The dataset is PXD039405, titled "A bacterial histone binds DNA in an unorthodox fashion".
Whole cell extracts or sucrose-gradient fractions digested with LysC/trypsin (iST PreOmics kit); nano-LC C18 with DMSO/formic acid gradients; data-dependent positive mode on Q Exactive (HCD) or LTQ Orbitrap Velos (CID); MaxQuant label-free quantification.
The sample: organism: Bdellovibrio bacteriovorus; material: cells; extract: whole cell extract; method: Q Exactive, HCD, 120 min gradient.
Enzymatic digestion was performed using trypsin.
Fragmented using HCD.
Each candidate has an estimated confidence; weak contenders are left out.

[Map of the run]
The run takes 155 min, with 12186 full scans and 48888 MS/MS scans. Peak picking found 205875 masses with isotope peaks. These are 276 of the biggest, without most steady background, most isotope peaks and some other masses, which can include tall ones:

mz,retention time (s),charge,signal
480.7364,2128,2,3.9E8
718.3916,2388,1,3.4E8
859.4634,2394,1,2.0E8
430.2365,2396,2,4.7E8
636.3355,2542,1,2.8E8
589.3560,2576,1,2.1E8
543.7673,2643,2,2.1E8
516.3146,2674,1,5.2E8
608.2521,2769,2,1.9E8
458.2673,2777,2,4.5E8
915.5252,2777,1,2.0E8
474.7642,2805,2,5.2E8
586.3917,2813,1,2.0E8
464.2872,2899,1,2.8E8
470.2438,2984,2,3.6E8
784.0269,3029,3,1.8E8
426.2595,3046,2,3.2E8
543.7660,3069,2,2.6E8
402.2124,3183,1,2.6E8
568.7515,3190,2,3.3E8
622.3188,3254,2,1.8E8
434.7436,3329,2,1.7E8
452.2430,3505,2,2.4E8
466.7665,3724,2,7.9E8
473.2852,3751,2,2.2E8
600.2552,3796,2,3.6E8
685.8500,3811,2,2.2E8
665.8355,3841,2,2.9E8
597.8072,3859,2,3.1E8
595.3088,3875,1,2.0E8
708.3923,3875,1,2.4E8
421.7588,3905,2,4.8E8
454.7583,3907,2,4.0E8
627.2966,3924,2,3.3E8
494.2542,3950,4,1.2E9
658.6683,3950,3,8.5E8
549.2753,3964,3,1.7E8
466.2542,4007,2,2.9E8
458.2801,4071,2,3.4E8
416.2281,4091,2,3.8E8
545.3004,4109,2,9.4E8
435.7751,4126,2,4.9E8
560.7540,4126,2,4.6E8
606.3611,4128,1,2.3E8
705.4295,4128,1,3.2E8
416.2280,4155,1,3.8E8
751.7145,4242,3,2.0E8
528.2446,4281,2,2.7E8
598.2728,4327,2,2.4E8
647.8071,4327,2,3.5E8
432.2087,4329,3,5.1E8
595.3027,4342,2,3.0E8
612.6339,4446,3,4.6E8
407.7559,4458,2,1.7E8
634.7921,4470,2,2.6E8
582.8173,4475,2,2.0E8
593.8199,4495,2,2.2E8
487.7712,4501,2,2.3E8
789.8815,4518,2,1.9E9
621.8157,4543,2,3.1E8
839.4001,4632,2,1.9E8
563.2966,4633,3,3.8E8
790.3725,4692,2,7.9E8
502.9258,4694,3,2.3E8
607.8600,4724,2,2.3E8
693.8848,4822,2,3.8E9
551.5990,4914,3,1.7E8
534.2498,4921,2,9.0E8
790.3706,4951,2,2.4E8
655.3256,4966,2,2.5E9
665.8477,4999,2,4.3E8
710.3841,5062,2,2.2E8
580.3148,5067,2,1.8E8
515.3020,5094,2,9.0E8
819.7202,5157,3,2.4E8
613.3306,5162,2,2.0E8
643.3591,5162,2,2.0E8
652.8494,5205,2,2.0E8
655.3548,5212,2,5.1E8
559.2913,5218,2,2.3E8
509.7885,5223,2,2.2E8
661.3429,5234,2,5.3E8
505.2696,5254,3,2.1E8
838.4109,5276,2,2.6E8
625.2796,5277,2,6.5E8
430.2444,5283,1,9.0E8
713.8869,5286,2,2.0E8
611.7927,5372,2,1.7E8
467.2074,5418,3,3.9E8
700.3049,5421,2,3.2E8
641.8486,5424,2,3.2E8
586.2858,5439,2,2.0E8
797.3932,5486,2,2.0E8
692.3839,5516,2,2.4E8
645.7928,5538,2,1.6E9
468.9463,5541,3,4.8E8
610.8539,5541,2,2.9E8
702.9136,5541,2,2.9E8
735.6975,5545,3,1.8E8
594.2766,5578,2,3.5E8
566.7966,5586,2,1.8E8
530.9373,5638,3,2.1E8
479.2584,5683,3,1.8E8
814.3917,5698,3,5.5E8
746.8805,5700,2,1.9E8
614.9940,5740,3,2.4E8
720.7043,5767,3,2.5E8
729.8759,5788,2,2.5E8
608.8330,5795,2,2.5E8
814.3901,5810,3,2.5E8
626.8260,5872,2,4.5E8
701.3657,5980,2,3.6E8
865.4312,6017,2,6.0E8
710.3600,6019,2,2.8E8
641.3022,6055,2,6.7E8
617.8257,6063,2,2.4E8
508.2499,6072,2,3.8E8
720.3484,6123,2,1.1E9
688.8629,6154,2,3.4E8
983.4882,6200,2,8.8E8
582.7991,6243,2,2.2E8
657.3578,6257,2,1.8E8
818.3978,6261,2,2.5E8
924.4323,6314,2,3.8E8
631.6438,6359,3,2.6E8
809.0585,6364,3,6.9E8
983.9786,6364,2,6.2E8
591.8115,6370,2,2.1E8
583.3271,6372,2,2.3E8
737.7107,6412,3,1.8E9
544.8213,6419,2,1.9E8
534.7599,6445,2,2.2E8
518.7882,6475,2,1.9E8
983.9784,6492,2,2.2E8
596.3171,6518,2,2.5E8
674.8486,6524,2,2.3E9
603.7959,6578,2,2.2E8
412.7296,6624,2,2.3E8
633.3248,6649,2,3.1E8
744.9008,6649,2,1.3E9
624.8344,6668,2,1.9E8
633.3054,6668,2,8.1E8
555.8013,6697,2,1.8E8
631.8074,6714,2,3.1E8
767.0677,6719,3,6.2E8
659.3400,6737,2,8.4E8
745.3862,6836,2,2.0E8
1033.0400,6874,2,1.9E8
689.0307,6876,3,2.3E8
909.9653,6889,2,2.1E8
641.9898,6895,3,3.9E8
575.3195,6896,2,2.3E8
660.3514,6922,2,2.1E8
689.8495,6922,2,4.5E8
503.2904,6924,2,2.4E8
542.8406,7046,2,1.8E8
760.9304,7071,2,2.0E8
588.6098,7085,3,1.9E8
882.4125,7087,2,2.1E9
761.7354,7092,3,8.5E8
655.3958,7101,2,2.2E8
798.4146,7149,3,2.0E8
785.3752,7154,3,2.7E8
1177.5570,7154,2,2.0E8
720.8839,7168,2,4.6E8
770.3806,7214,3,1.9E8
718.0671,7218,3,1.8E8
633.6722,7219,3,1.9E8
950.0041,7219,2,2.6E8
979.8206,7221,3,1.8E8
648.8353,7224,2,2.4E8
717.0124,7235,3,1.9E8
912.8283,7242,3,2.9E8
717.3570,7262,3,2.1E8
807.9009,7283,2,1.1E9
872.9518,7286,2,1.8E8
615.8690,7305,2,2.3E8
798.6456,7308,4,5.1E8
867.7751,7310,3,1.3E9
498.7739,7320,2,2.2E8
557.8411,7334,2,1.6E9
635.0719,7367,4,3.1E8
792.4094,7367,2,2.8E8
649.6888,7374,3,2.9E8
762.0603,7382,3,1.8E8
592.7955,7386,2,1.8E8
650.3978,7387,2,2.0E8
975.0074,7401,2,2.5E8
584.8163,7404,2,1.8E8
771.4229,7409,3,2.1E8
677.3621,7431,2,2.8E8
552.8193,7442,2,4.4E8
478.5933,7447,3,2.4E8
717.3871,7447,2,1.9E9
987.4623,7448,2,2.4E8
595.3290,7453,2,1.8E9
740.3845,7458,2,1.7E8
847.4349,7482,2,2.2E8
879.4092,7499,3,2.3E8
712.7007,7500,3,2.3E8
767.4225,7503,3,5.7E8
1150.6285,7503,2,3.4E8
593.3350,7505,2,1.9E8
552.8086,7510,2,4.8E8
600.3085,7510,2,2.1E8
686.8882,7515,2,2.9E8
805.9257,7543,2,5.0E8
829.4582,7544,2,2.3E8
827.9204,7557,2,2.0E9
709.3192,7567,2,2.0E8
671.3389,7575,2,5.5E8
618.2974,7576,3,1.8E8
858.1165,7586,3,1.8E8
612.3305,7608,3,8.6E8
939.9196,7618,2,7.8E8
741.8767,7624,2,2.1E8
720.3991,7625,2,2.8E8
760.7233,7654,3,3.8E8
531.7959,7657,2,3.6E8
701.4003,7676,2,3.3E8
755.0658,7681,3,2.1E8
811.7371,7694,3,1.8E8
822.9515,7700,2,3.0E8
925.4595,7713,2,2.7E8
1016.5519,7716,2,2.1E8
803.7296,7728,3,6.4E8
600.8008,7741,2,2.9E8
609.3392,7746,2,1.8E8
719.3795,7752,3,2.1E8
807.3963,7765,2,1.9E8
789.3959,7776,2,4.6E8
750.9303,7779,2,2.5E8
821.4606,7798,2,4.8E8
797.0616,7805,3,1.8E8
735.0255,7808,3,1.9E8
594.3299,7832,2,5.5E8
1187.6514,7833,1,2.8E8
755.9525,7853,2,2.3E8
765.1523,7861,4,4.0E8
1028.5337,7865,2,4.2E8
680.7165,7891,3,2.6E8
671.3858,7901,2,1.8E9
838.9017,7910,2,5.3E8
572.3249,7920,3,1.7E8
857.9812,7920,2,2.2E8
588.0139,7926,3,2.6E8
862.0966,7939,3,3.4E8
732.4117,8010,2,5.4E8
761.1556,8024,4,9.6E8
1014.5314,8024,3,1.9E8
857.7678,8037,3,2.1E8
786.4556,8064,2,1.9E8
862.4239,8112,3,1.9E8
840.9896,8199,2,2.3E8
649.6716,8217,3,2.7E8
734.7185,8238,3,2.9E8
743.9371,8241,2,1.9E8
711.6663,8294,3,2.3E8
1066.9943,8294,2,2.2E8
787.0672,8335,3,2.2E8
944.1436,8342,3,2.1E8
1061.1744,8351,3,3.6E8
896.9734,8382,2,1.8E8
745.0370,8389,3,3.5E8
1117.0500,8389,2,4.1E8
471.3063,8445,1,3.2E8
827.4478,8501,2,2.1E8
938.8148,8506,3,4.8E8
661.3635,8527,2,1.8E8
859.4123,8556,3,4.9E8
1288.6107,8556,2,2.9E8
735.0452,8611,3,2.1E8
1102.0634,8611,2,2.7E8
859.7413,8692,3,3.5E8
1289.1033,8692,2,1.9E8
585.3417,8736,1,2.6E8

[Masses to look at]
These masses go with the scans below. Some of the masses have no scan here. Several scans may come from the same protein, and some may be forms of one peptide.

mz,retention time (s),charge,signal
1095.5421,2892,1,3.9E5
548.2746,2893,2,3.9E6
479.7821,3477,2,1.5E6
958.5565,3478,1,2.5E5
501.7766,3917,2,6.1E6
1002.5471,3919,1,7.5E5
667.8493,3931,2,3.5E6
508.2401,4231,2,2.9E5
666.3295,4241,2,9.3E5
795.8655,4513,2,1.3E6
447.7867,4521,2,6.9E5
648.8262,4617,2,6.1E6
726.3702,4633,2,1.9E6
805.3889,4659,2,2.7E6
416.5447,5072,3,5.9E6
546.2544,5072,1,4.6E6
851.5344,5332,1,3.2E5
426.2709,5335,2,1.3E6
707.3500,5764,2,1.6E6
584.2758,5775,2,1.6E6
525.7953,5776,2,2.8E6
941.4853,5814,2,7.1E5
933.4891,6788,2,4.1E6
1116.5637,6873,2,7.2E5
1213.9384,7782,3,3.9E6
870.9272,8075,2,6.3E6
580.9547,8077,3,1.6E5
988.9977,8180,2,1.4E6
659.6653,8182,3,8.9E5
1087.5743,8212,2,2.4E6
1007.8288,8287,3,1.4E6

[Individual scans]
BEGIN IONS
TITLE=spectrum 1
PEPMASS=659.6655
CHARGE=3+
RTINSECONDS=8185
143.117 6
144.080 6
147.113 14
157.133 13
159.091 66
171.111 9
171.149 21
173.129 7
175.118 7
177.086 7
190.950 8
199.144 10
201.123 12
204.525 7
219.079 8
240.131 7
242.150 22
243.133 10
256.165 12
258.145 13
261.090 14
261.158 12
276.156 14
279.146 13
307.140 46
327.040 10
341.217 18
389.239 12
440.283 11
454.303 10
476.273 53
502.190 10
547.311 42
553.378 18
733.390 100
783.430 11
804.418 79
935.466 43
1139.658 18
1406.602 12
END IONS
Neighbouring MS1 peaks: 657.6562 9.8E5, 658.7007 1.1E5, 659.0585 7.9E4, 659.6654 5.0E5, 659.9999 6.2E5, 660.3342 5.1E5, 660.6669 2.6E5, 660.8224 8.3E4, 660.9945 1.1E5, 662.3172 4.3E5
Explained peaks: y1 +K (147.113); y2 +E (276.156); y3 +I (389.239); y4 +S (476.273); y5 +A (547.311); y6 +W (733.390); y7 +A (804.418); y8 +M (935.466); b2 +VV (199.144); b3 +G (256.165); b5 +LA (440.283); b6 +I (553.378); y2-H2O (258.145); y12-H2O (1406.602); a2 (171.149); internal GL-CO (143.117); internal GL (171.111); internal SI-CO (173.129); internal SI (201.123); internal GLA (242.150); internal IE (243.133); internal ME (261.090); internal VGLA (341.217); immonium W (159.091)
Leading candidate: VVGLAINDMEMAWASIEK, 99%
Protein: Flagellar motor switch protein FliM (fliM, Q6MI46)

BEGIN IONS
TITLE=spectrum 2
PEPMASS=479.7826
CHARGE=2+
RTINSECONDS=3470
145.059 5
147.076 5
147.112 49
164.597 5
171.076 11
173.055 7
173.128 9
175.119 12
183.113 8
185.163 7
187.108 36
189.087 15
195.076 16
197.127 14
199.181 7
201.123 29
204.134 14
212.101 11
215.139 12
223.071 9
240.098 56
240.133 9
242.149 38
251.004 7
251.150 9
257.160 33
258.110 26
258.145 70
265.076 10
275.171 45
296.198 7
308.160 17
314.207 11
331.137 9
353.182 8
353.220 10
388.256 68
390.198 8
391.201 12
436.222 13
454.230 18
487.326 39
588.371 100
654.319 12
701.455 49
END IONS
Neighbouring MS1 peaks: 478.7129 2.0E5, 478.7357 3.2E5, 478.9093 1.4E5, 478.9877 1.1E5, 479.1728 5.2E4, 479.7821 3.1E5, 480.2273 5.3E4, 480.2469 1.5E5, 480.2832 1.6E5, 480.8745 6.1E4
Explained peaks: y1 +K (147.112); y2 +Q (275.171); y3 +I (388.256); y4 +V (487.326); y5 +T (588.371); y6 +I (701.455); b2 +EQ (258.110); y2-H2O (257.160); y2-NH3 (258.145); b2-H2O (240.098); b3-H2O (353.182); b4-H2O (454.230); internal TV-CO (173.128); internal TV-H2O (183.113); internal IT-H2O (197.127); internal TV (201.123); internal IT (215.139); internal QI (242.149); internal ITV-H2O (296.198); internal ITV (314.207)
Leading candidate: EQITVIQK, 99%
Protein: Acriflavin resistance protein (acrD, Q6MP63)

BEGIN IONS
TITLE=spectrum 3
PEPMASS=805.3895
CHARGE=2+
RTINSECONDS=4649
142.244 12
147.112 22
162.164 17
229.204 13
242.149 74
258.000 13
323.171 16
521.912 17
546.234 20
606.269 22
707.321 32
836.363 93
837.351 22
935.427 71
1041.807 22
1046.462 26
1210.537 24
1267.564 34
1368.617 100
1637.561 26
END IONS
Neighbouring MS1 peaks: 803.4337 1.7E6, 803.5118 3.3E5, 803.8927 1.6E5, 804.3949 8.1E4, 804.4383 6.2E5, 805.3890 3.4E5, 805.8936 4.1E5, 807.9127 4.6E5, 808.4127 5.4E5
Explained peaks: y1 +K (147.112); y5 (606.269); y6 +T (707.321); y7 +E (836.363); y8 +V (935.427); y10 +FQ (1210.537); y11 +G (1267.564); y12 +T (1368.617); b2 +LQ (242.149); y9-NH3 (1046.462)
Leading candidate: LQTGFQVETDQTDK, 99%
Protein: Flagellar motor switch protein FliM (fliM, Q6MI46)

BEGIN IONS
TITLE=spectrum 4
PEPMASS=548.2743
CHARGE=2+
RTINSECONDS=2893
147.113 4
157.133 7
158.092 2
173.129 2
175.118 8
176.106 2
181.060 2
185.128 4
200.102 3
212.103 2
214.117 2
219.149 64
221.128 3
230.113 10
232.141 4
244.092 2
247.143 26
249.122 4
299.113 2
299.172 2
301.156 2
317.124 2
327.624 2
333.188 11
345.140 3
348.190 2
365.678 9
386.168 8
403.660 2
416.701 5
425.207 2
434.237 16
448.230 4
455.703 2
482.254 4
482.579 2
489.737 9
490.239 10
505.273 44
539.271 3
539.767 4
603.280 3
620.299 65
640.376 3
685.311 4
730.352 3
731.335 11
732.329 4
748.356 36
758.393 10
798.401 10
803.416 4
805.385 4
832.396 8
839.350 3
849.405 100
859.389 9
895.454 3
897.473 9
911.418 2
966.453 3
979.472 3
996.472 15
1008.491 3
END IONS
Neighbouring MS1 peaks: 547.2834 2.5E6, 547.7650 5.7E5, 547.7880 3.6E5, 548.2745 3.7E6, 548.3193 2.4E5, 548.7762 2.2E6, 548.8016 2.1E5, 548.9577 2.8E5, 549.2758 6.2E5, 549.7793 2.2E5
Explained peaks: y1 +R (175.118); y2 +G (232.141); y3 +T (333.188); y4 +T (434.237); y5 +A (505.273); y6 +D (620.299); y7 +Q (748.356); y8 +T (849.405); y8++ (425.207); y9 +F (996.472); b2 +VF (247.143); b3 +T (348.190); y1-NH3 (158.092); y7-H2O (730.352); y7-NH3 (731.335); y7-H2O++ (365.678); y9-H2O++ (489.737); a2 (219.149); p-H2O++ (539.271); p-NH3++ (539.767); internal TQ-H2O (212.103); internal FT-CO (221.128); internal TQ (230.113); internal QD (244.092); internal FT (249.122); internal TQD (345.140); y9-H2O++ 13C (490.239)
Leading candidate: VFTQDATTGR, 99%
Protein: Probable acyl-CoA carboxylase alpha chain protein (Bd3577, Q6MHG8)

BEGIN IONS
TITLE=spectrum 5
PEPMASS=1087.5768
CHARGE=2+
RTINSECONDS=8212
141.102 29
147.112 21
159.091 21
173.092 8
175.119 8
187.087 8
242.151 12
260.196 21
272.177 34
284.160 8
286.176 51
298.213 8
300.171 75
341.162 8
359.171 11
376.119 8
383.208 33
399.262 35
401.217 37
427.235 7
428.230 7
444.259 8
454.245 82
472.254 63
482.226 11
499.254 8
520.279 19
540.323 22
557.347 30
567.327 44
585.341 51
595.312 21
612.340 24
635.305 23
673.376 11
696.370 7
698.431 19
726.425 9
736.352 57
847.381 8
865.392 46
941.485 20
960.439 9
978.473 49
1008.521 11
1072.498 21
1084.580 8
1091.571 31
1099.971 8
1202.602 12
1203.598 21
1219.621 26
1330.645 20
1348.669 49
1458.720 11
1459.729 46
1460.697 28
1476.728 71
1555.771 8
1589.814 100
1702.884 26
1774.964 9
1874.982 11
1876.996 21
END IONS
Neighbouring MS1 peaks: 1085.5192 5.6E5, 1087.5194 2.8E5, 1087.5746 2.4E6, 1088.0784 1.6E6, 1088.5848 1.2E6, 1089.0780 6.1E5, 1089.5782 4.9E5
Explained peaks: y1 +K (147.112); y2 +I (260.196); y4 +ME (520.279); y5 +D (635.305); y6 +T (736.352); y7 +E (865.392); y8 +L (978.473); y9 +L (1091.571); y10 +Q (1219.621); y11 +E (1348.669); y12 +Q (1476.728); y13 +I (1589.814); y14 +I (1702.884); y16 +TA (1874.982); b2 +LW (300.171); b3 +T (401.217); b4 +A (472.254); b5 +I (585.341); b6 +I (698.431); y7-H2O (847.381); y10-NH3 (1202.602); y11-H2O (1330.645); y12-H2O (1458.720); b3-H2O (383.208); b4-H2O (454.245); b5-H2O (567.327); a2 (272.177); a4 (444.259); a5 (557.347); internal TA (173.092); internal IQ (242.151); internal TAI (286.176); internal AII (298.213); internal WTA-H2O (341.162); internal WTA (359.171); internal DME (376.119); internal TAII (399.262); immonium W (159.091)
Leading candidate: LWTAIIQEQLLETDMEIK, 99%
Protein: Flagellar motor switch protein FliM (fliM, Q6MI46)

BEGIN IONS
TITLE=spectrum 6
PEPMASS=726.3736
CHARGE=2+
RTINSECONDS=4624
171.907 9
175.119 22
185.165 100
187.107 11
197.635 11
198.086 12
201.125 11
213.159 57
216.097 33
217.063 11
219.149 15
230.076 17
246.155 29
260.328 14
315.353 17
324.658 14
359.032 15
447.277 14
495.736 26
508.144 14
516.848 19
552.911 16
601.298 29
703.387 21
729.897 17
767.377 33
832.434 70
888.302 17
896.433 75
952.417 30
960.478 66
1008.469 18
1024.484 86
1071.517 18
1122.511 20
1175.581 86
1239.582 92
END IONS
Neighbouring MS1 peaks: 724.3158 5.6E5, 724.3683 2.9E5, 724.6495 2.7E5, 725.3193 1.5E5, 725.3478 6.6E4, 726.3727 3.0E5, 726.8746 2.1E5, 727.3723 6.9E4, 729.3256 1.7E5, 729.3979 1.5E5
Explained peaks: y1 +R (175.119); y2 +A (246.155); y6 (767.377); y7 +E (896.433); y8 +Q (1024.484); y10 +SQ (1239.582); b2 +VL (213.159); b7 (832.434); y6-CH4SO (703.387); y10-CH4SO (1175.581); a2 (185.165); internal SQ-H2O (198.086); internal LS (201.125); internal SQ (216.097)
Leading candidate: VLSQQEFM[Oxidation]QVAR, 90%
Protein: Acriflavin resistance protein (acrD, Q6MP63)

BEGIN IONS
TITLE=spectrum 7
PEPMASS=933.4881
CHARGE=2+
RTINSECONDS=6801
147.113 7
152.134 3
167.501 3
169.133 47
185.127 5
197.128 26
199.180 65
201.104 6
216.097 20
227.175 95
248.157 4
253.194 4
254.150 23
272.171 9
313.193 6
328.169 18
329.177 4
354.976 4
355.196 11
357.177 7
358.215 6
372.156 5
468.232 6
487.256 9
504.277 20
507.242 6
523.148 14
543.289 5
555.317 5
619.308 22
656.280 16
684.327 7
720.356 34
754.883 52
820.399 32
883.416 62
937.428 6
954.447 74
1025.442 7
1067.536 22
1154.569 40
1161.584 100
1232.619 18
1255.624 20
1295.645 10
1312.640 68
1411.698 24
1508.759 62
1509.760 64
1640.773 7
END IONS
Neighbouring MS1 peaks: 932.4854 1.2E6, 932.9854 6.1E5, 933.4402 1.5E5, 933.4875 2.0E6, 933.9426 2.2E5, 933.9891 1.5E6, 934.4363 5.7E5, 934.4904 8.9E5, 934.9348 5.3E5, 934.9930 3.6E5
Explained peaks: y1 +K (147.113); y2 +T (248.157); y4 +QQ (504.277); y5 +D (619.308); y6 +T (720.356); y7 +Y (883.416); y8 +A (954.447); y9 +L (1067.536); y10 +S (1154.569); y11 +T (1255.624); y12 +G (1312.640); y13 +V (1411.698); y14 +P (1508.759); y14++ (754.883); y15++ +M (820.399); b2 +LI (227.175); b3 +M (358.215); y4-NH3 (487.256); y8-NH3 (937.428); a2 (199.180); internal PV-CO (169.133); internal LA (185.127); internal PV (197.128); internal PVG (254.150); internal MPV (328.169); internal PVGT (355.196); internal PVGTSL (555.317); y14 13C (1509.760)
Leading candidate: LIMPVGTSLAYTDQQTK, 99%
Protein: Acriflavin resistance protein (acrD, Q6MP63)

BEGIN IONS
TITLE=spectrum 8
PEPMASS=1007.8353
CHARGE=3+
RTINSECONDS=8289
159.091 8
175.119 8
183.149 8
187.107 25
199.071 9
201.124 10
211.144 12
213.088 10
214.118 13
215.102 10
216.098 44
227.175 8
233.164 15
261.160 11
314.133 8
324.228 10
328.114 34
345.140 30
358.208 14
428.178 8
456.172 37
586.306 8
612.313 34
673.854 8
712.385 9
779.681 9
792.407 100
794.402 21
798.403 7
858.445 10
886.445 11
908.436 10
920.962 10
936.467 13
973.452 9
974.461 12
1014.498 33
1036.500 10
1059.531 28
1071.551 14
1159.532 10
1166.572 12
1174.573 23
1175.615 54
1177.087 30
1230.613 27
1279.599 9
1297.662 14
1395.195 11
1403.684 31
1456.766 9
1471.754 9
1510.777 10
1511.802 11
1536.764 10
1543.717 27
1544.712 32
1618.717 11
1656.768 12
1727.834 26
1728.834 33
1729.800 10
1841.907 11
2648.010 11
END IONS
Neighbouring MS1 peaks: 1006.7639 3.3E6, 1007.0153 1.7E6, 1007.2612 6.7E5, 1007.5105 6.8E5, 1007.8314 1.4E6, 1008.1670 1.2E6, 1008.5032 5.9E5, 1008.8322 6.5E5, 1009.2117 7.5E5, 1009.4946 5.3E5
Explained peaks: y1 +R (175.119); y6 (792.407); y10 (1279.599); y12 +TY (1543.717); y14 +AL (1727.834); y15++ +L (920.962); y19++ (1175.615); b2 +TN (216.098); b4 +PD (428.178); b2-NH3 (199.071); internal PIL (324.228); internal PDD (328.114); internal PDDQ (456.172); immonium W (159.091); y12 13C (1544.712); y14 13C (1728.834)
Leading candidate: TNPDDQPILWLALTYDKEDPEFLMR via the M+1 peak, 70% or TNPDDQ[Deamidated]PILWLALTYDKEDPEFLMR, 20%
The extra dalton could be deamidation or an isotope peak.
Protein: Acriflavin resistance protein (acrD, Q6MP63)

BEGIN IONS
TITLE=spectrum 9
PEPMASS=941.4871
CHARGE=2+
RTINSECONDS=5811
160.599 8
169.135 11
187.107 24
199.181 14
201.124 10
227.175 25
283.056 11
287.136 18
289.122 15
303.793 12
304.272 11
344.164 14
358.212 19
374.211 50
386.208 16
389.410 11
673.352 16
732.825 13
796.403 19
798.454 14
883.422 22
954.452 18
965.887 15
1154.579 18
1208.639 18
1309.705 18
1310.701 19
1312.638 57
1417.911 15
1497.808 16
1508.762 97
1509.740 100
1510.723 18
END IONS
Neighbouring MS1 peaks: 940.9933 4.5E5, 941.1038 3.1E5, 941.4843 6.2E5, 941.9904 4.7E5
Compared with scan 7, the neutral mass is about 16.00 Da heavier. Shared peaks include that scan's b2, y7, y8, y10, y12 and y14. Shifted by that mass: scan 7's b3 to 374.211.
Explained peaks: y7 (883.422); y8 +A (954.452); y10 +SL (1154.579); y12 +GT (1312.638); y14 +PV (1508.762); b2 +LI (227.175); b3 +M[Oxidation] (374.211); y3-H2O (358.212); a2 (199.181); internal SL (201.124); internal M[Oxidation]PV (344.164)
Leading candidate: LIM[Oxidation]PVGTSLAYTDQQTK, 90%
Protein: Acriflavin resistance protein (acrD, Q6MP63)

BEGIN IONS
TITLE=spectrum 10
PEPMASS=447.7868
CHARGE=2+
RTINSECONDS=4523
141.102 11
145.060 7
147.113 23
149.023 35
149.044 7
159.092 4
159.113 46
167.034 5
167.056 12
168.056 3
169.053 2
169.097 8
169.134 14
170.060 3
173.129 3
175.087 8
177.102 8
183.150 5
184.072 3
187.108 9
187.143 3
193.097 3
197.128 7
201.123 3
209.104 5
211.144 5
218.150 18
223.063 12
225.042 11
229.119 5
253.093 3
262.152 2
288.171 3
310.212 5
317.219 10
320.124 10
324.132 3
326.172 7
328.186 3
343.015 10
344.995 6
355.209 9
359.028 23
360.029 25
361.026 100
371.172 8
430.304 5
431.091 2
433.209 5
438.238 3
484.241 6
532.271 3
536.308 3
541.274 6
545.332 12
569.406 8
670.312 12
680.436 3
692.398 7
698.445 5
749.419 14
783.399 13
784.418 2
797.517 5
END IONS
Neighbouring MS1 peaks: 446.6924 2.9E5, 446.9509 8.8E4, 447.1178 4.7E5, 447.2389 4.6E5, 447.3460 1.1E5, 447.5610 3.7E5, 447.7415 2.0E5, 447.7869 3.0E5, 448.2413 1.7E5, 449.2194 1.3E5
Explained peaks: y1 +K (147.113); y5 (569.406); y6 +E (698.445); y7 +V (797.517); b2 +PV (197.128); b3 +E (326.172); b5 +PI (536.308); y6-H2O (680.436); a2 (169.134)
Leading candidate: PVEPIVIK, 45% or something unlisted, 55%
Looks chimeric with: GSGFDIVAK, charge 2, m/z 447.24; its peaks: b2 (145.060); y2 (218.150); y3 (317.219); y4 (430.304); y5 (545.332); y6 (692.398); y7 (749.419)

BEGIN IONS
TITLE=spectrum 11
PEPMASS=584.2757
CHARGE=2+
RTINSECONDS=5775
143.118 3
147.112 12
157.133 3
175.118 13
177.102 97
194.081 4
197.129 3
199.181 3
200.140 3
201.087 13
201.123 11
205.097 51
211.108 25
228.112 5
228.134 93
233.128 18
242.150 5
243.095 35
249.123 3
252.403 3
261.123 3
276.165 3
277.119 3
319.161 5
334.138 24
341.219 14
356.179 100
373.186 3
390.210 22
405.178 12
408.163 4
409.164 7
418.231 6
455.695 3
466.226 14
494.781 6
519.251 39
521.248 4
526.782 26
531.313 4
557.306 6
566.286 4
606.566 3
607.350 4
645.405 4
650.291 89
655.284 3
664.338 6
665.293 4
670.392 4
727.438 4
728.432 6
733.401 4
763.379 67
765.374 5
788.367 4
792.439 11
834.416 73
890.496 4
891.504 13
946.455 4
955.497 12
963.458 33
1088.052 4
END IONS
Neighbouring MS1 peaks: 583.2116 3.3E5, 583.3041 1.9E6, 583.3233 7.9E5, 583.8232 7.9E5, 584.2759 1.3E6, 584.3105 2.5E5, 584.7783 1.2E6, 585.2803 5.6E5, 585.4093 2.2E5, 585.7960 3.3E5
Explained peaks: y1 +R (175.118); y2 +T (276.165); y3 +N (390.210); y4 +E (519.251); y5 +M (650.291); y6 +L (763.379); y7 +A (834.416); y8 +E (963.458); b2 +GF (205.097); b3 +E (334.138); b4 +A (405.178); y3-NH3 (373.186); a2 (177.102); internal EA (201.087); internal FE-CO (249.123); internal FE (277.119)
Leading candidate: GFEALMENTR, 99%
Protein: Acriflavin resistance protein (acrD, Q6MP63)

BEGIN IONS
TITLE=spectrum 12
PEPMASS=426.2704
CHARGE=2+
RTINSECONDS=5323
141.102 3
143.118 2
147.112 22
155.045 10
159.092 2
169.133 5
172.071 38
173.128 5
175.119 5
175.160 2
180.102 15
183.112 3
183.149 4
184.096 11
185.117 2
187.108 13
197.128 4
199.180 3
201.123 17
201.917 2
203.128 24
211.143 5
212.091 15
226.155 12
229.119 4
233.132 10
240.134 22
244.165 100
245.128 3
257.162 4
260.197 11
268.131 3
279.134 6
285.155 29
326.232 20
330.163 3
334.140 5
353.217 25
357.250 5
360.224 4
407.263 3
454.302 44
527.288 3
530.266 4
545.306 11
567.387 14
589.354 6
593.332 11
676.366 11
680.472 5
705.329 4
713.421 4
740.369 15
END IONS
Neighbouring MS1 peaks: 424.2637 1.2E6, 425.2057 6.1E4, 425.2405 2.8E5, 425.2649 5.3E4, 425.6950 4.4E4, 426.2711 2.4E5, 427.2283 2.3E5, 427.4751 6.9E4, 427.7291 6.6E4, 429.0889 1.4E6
Explained peaks: y1 +K (147.112); y2 +P (244.165); y3 +L (357.250); y4 +P (454.302); y5 +I (567.387); y6 +L (680.472); b2 +GN (172.071); b3 +L (285.155); y2-H2O (226.155); b2-NH3 (155.045); b3-NH3 (268.131); a3 (257.162); internal IP-CO (183.149); internal IP (211.143)
Leading candidate: GNLIPLPK, 99%
Protein: Acriflavin resistance protein (acrD, Q6MP63)

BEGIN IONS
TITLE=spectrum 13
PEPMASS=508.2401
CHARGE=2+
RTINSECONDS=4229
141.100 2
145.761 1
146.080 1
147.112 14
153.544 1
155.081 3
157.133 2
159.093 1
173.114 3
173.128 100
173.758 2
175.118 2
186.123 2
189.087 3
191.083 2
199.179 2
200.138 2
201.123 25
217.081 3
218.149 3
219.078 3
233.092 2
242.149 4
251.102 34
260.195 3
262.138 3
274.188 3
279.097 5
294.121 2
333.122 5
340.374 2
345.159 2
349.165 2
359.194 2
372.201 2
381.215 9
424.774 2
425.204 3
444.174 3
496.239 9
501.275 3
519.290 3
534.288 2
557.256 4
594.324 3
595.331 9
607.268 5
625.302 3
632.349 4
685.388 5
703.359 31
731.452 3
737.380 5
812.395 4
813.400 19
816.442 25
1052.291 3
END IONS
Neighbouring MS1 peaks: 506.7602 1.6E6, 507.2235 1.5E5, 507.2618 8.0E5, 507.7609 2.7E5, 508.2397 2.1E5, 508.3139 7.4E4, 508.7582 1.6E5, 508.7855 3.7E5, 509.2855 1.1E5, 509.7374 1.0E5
Explained peaks: y1 +K (147.112); y2 +D (262.138); y3 +Y (425.204); y4 +A (496.239); y6 +IQ (737.380); b2 +DY (279.097); y5-NH3 (607.268); a2 (251.102)
Leading candidate: DYIQAYDK, 98%
Protein: Uncharacterized protein (Bd2180, Q6ML41)

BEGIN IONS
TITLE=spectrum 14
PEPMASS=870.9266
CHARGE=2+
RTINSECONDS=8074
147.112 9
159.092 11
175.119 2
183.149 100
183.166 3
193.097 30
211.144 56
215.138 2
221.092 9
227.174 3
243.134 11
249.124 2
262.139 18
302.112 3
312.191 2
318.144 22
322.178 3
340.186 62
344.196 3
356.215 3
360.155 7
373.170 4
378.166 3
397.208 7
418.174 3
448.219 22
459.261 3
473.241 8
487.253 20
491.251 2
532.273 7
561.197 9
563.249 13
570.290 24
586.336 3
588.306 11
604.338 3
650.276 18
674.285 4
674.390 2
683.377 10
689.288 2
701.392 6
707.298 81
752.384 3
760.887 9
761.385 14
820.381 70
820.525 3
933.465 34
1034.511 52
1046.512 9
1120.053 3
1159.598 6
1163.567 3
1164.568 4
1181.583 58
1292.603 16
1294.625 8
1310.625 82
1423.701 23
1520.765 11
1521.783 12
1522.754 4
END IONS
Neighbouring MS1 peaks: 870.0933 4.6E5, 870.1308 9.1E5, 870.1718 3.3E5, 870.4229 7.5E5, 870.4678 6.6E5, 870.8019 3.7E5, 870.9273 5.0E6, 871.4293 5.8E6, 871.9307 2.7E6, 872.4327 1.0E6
Explained peaks: y1 +K (147.112); y2 +D (262.139); y3 +W (448.219); y4 +D (563.249); y5 +S (650.276); y6 +G (707.298); y7 +L (820.381); y8 +I (933.465); y9 +T (1034.511); y10 +F (1181.583); y11 +E (1310.625); y12 +I (1423.701); y13 +P (1520.765); y13++ (760.887); b2 +GY (221.092); b3 +P (318.144); y6-H2O (689.288); y10-H2O (1163.567); y11-H2O (1292.603); a2 (193.097); internal PI-CO (183.149); internal PI (211.144); internal TI (215.138); internal IL (227.174); internal IE (243.134); internal FT (249.124); internal DW (302.112); internal PIE-H2O (322.178); internal PIE (340.186); internal EFT-H2O (360.155); internal LGSD (373.170); internal EFT (378.166); internal PIEF (487.253); internal IEFT (491.251); internal PIEFT (588.306); immonium W (159.092); y13++ 13C (761.385); y10-H2O 13C (1164.568)
Leading candidate: GYPIEFTILGSDWDK, 95%
Protein: Acriflavin resistance protein (acrD, Q6MP63)

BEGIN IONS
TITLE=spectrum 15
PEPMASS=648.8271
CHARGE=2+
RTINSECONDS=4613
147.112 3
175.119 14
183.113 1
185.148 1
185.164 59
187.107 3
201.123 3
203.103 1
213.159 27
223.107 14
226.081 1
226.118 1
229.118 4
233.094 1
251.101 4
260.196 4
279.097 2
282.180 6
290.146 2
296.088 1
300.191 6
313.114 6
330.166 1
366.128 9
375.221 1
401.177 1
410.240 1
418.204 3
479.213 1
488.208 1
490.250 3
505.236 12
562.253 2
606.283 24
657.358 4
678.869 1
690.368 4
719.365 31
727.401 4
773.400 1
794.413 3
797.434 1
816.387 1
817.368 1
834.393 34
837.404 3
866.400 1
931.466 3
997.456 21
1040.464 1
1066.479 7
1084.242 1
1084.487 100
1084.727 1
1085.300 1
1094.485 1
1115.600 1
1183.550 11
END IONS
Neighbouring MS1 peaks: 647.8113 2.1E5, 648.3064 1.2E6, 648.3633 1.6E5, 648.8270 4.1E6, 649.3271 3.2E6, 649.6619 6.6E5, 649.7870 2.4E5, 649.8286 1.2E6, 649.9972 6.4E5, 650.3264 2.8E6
Explained peaks: y1 +R (175.119); y2 +D (290.146); y3 +Q (418.204); y4 +S (505.236); y5 +T (606.283); y6 +L (719.365); y7 +D (834.393); y8 +Y (997.456); y9 +S (1084.487); y10 +V (1183.550); b2 +IV (213.159); b3 +S (300.191); y3-NH3 (401.177); y4-NH3 (488.208); y7-H2O (816.387); y7-NH3 (817.368); y9-H2O (1066.479); b3-H2O (282.180); a2 (185.164); internal VS (187.107); internal DL-CO (201.123); internal SY-CO (223.107); internal DL (229.118); internal SY (251.101); internal YD (279.097); internal DLT (330.166); internal SYD (366.128); internal SYDL (479.213)
Leading candidate: IVSYDLTSQDR, 99%
Protein: Flagellar motor switch protein FliM (fliM, Q6MI46)

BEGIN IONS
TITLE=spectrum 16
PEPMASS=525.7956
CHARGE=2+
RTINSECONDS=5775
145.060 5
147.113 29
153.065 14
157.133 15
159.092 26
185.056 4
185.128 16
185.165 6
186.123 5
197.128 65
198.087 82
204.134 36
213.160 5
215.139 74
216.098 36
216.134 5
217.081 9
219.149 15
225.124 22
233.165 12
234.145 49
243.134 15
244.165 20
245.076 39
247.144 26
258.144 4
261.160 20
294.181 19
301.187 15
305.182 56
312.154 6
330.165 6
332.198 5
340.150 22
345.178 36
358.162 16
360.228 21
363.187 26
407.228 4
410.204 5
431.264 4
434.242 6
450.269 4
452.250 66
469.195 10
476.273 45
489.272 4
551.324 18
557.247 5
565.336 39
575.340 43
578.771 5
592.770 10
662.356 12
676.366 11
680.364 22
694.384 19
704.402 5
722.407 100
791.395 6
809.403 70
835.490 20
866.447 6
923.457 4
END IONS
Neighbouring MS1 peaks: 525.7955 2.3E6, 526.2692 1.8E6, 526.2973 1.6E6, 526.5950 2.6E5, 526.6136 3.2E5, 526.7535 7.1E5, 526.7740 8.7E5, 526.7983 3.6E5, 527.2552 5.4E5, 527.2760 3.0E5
Explained peaks: y1 +K (147.113); y2 +S (234.145); y3 +E (363.187); y4 +I (476.273); y5 +V (575.340); y6 +F (722.407); y7 +L (835.490); b2 +GS (145.060); b3 +A (216.098); y2-H2O (216.134); y3-H2O (345.178); y6-H2O (704.402); b3-H2O (198.087); internal IES-H2O (312.154); internal IES (330.165); internal ALF (332.198); internal LFV (360.228); internal ALFV (431.264); internal FVIE (489.272)
Leading candidate: GSALFVIESK, 99%
Protein: Flagellar motor switch protein FliM (fliM, Q6MI46)
Looks chimeric with: EIDEIFTGK, charge 2, m/z 526.27; its peaks: y2 (204.134); b2 (243.134); y3 (305.182); b3 (358.162); y4 (452.250); y5 (565.336); y7 (809.403)

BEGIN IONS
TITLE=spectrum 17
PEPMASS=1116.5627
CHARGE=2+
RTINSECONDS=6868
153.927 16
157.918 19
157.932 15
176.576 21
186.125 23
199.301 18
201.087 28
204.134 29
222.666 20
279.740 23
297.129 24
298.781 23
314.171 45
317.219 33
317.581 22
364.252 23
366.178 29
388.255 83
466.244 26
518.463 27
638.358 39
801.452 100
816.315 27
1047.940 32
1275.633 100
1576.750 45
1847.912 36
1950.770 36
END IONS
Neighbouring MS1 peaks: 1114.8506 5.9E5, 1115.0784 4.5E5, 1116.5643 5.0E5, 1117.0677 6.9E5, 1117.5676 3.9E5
Explained peaks: y2 +GK (204.134); y3 +L (317.219); y4 +A (388.255); y8 (801.452); y12 (1275.633); y15 +DSV (1576.750); y18 +GTI (1847.912); b2 +AE (201.087); b3 +I (314.171); y2-H2O (186.125); b7-H2O (638.358)
Leading candidate: AEIAGTIDSVNC[Carbamidomethyl]TVGEQVALGK, 90%
Protein: Probable acyl-CoA carboxylase alpha chain protein (Bd3577, Q6MHG8)

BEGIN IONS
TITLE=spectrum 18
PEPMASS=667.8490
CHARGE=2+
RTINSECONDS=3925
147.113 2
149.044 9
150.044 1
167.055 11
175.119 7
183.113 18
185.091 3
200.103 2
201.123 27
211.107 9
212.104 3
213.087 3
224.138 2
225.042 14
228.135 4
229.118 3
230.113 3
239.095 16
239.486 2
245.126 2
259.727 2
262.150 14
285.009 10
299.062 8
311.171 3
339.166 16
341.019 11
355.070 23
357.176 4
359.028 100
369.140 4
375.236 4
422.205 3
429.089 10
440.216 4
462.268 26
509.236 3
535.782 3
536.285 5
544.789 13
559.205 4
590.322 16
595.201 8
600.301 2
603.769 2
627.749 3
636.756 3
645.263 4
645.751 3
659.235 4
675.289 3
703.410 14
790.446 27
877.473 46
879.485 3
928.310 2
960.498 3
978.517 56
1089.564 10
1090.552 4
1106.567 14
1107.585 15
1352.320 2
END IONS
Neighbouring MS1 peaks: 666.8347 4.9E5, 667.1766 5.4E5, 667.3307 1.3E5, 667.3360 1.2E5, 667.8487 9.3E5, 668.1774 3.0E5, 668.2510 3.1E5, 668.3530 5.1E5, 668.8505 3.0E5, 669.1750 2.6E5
Explained peaks: y1 +R (175.119); y2 +S (262.150); y3 +I (375.236); y4 +S (462.268); y5 +Q (590.322); y6 +L (703.410); y7 +S (790.446); y8 +S (877.473); y9 +T (978.517); y10 +Q (1106.567); b2 +EV (229.118); b3 +Q (357.176); y2-NH3 (245.126); y9-H2O (960.498); y10-NH3 (1089.564); y10-H2O++ (544.789); b2-H2O (211.107); b3-H2O (339.166); b4-H2O (440.216); a2 (201.123); internal QT-H2O (212.104); internal VQ (228.135); internal QT (230.113)
Leading candidate: EVQTSSLQSISR, 99%
Protein: Acriflavin resistance protein (acrD, Q6MP63)

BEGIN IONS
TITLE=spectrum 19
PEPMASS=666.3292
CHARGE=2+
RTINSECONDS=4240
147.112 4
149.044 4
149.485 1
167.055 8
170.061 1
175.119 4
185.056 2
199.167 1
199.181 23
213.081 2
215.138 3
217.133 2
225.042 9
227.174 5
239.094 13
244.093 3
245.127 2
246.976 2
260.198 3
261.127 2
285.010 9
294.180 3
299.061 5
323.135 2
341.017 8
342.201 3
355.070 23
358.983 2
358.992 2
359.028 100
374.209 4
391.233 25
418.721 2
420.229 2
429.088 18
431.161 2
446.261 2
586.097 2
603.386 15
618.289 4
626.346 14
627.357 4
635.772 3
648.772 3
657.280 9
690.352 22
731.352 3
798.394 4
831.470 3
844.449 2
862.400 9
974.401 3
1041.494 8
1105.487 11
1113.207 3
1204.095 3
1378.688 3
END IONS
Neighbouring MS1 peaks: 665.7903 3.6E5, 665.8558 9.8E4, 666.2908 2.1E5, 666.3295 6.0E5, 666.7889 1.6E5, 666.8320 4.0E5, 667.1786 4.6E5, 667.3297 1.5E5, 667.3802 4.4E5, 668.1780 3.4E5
Explained peaks: y1 +K (147.112); y2 +I (260.198); y4 +GE (446.261); y6 +PM[Oxidation] (690.352); y8 +GD (862.400); y10 +DQ (1105.487); b2 +LL (227.174); b3 +D (342.201); a2 (199.181)
Leading candidate: LLDQGDPM[Oxidation]GEIK, 99%
Protein: Acriflavin resistance protein (acrD, Q6MP63)

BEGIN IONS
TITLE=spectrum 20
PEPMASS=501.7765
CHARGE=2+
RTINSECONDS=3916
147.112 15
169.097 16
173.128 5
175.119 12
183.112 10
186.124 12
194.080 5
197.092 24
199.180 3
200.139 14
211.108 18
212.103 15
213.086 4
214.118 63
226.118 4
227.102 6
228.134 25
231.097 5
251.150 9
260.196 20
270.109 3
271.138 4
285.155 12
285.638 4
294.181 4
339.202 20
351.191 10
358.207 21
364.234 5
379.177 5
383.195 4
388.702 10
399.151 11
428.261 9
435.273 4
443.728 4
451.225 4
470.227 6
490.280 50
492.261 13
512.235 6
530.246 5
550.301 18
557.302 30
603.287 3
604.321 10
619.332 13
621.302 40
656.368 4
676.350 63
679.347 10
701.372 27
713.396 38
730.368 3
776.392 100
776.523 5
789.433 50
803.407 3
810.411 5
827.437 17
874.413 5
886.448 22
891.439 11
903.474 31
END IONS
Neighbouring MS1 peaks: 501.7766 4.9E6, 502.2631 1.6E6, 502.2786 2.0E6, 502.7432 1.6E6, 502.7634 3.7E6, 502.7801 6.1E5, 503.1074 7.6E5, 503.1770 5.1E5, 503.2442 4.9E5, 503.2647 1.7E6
Explained peaks: y1 +K (147.112); y2 +I (260.196); y4 +TE (490.280); y5 +E (619.332); y6 +G (676.350); y7 +L (789.433); y8 +N (903.474); b2 +VN (214.118); y8-NH3 (886.448); y8-NH3++ (443.728); b2-NH3 (197.092); a2 (186.124); internal NLG (285.155)
Leading candidate: VNLGETEIK, 99%
Protein: Flagellar motor switch protein FliM (fliM, Q6MI46)

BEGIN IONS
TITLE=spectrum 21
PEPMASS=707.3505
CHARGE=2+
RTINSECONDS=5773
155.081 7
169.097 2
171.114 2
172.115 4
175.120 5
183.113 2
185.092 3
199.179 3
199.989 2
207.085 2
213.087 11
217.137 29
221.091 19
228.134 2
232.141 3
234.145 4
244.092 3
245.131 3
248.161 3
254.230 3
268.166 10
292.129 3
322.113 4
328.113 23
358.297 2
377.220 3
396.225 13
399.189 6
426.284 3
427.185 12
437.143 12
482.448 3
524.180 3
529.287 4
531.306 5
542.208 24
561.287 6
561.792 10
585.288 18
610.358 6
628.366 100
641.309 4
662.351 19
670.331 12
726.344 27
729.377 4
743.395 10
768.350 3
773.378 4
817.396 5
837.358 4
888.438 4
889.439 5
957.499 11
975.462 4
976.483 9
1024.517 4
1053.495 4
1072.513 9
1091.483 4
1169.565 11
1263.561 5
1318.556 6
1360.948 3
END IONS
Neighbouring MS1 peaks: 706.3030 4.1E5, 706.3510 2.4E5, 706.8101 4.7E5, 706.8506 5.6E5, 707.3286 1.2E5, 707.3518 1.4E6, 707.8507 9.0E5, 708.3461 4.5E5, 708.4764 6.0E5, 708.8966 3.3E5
Explained peaks: y2 +SK (234.145); y5 +PSI (531.306); y6 +P (628.366); y7 +D (743.395); y9 +DV (957.499); y10 +D (1072.513); y11 +P (1169.565); y11++ (585.288); b2 +ML (245.131); y6-H2O (610.358); a2 (217.137); internal PDD (328.113); internal PDDV (427.185); internal PDDVD (542.208)
Leading candidate: MLPDDVDPPSISK, 99%
Protein: Acriflavin resistance protein (acrD, Q6MP63)

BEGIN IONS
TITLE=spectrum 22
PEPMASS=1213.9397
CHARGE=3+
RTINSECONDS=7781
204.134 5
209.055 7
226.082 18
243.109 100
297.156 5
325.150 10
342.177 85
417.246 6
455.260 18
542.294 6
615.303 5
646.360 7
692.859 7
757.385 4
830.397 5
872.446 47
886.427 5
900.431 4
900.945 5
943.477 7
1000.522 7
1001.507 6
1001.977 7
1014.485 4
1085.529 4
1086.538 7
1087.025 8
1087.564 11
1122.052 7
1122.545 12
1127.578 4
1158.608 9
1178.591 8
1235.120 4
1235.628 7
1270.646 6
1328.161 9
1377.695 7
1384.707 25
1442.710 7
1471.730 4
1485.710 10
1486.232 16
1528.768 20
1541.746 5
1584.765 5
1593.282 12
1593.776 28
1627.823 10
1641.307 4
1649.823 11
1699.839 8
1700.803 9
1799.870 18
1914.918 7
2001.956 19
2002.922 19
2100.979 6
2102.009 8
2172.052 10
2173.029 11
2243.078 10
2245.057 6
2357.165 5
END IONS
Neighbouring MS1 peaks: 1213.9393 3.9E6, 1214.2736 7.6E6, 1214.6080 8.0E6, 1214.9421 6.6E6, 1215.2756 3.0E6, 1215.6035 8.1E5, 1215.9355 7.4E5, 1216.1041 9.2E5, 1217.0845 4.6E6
Explained peaks: y2 +GK (204.134); y4 +NV (417.246); y6 +TQ (646.360); y8 +PE (872.446); y10 +SK (1087.564); y11 +A (1158.608); y13 +PE (1384.707); y13++ (692.859); y14 +S (1471.730); y15 +G (1528.768); y16 +V (1627.823); y18 +GD (1799.870); y18++ (900.431); y19 +D (1914.918); y20 +S (2001.956); y21 +V (2100.979); y22 +A (2172.052); y22++ (1086.538); y23 +A (2243.078); y23++ (1122.052); y24++ +L (1178.591); y25++ +L (1235.120); y26++ +A (1270.646); y27++ +D (1328.161); y28++ +V (1377.695); y30++ +SE (1485.710); y32++ +SQ (1593.282); y33++ +L (1649.823); b2 +NQ (243.109); b3 +V (342.177); b4 +L (455.260); b5 +S (542.294); b7 +QS (757.385); b8 +E (886.427); y32-NH3++ (1584.765); y33-NH3++ (1641.307); b2-NH3 (226.082); b3-NH3 (325.150); y23++ 13C (1122.545); y25++ 13C (1235.628); y32++ 13C (1593.776)
Leading candidate: NQVLSQSEVDALLAAVSDGDVGSPEASKPETQNVGK, 99%
Protein: Flagellar motor switch protein FliM (fliM, Q6MI46)

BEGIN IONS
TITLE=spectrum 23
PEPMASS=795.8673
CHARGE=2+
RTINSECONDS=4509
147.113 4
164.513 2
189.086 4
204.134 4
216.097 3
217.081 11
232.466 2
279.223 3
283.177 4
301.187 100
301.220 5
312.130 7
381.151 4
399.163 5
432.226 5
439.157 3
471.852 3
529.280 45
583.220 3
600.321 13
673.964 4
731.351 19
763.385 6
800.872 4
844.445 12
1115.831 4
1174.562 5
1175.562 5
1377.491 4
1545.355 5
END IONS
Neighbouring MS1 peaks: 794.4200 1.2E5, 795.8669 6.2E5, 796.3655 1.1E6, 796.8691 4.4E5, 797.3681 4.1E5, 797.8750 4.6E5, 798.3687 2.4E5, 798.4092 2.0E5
Explained peaks: y1 +K (147.113); y2 +G (204.134); y3 +P (301.187); y4 +M (432.226); y5 +P (529.280); y6 +A (600.321); y7 +M (731.351); y8 +I (844.445); y11 +SDQ (1174.562); b3 +GGT (216.097); y3-H2O (283.177); b5-H2O (312.130); b6-H2O (399.163); y11 13C (1175.562)
Leading candidate: GGTGGSSDQIMAPMPGK, 95%
Protein: Probable acyl-CoA carboxylase alpha chain protein (Bd3577, Q6MHG8)

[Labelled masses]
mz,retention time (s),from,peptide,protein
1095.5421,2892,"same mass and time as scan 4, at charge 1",VFTQDATTGR,Probable acyl-CoA carboxylase alpha chain protein (Q6MHG8)
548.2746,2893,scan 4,VFTQDATTGR,Probable acyl-CoA carboxylase alpha chain protein (Q6MHG8)
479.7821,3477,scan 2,EQITVIQK,acrD
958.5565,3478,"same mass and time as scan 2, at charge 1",EQITVIQK,acrD
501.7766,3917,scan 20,VNLGETEIK,fliM
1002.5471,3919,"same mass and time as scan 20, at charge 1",VNLGETEIK,fliM
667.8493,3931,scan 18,EVQTSSLQSISR,acrD
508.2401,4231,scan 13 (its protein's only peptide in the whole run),DYIQAYDK,Uncharacterized protein (Q6ML41) (rests on one peptide)
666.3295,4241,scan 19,LLDQGDPM[Oxidation]GEIK,acrD
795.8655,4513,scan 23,GGTGGSSDQIMAPMPGK,Probable acyl-CoA carboxylase alpha chain protein (Q6MHG8)
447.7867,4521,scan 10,PVEPIVIK (only a guess),-
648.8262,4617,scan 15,IVSYDLTSQDR,fliM
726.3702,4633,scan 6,VLSQQEFM[Oxidation]QVAR,acrD
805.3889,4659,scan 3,LQTGFQVETDQTDK,fliM
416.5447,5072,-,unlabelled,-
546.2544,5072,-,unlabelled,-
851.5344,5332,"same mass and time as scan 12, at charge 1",GNLIPLPK,acrD
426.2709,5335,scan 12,GNLIPLPK,acrD
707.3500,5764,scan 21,MLPDDVDPPSISK,acrD
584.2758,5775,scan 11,GFEALMENTR,acrD
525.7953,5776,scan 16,GSALFVIESK,fliM
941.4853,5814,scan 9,LIM[Oxidation]PVGTSLAYTDQQTK,acrD
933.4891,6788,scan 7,LIMPVGTSLAYTDQQTK,acrD
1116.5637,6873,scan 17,AEIAGTIDSVNC[Carbamidomethyl]TVGEQVALGK,Probable acyl-CoA carboxylase alpha chain protein (Q6MHG8)
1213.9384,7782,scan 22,NQVLSQSEVDALLAAVSDGDVGSPEASKPETQNVGK,fliM
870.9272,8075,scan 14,GYPIEFTILGSDWDK,acrD
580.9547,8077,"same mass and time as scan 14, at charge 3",GYPIEFTILGSDWDK,acrD
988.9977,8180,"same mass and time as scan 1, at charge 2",VVGLAINDMEMAWASIEK,fliM
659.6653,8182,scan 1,VVGLAINDMEMAWASIEK,fliM
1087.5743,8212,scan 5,LWTAIIQEQLLETDMEIK,fliM
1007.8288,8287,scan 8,TNPDDQPILWLALTYDKEDPEFLMR via the M+1 peak (uncertain),acrD

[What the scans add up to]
- Scans 1, 3, 5, 15, 16, 20 and 22: 7 peptides of Flagellar motor switch protein FliM (fliM, Q6MI46). These scans cover residues 2-37, 43-53, 120-129, 165-182, 238-251 and 253-279 of its 333 residues.
- Scans 2, 6, 7, 8, 9, 11, 12, 14, 18, 19 and 21: 10 peptides of Acriflavin resistance protein (acrD, Q6MP63). These scans cover residues 118-155, 308-315, 508-517, 569-585, 638-649, 675-689, 769-780, 789-796 and 800-811 of its 1050 residues.
- Scans 4, 17 and 23: 3 peptides of Probable acyl-CoA carboxylase alpha chain protein (Bd3577, Q6MHG8). These scans cover residues 31-40, 46-62 and 94-115 of its 126 residues.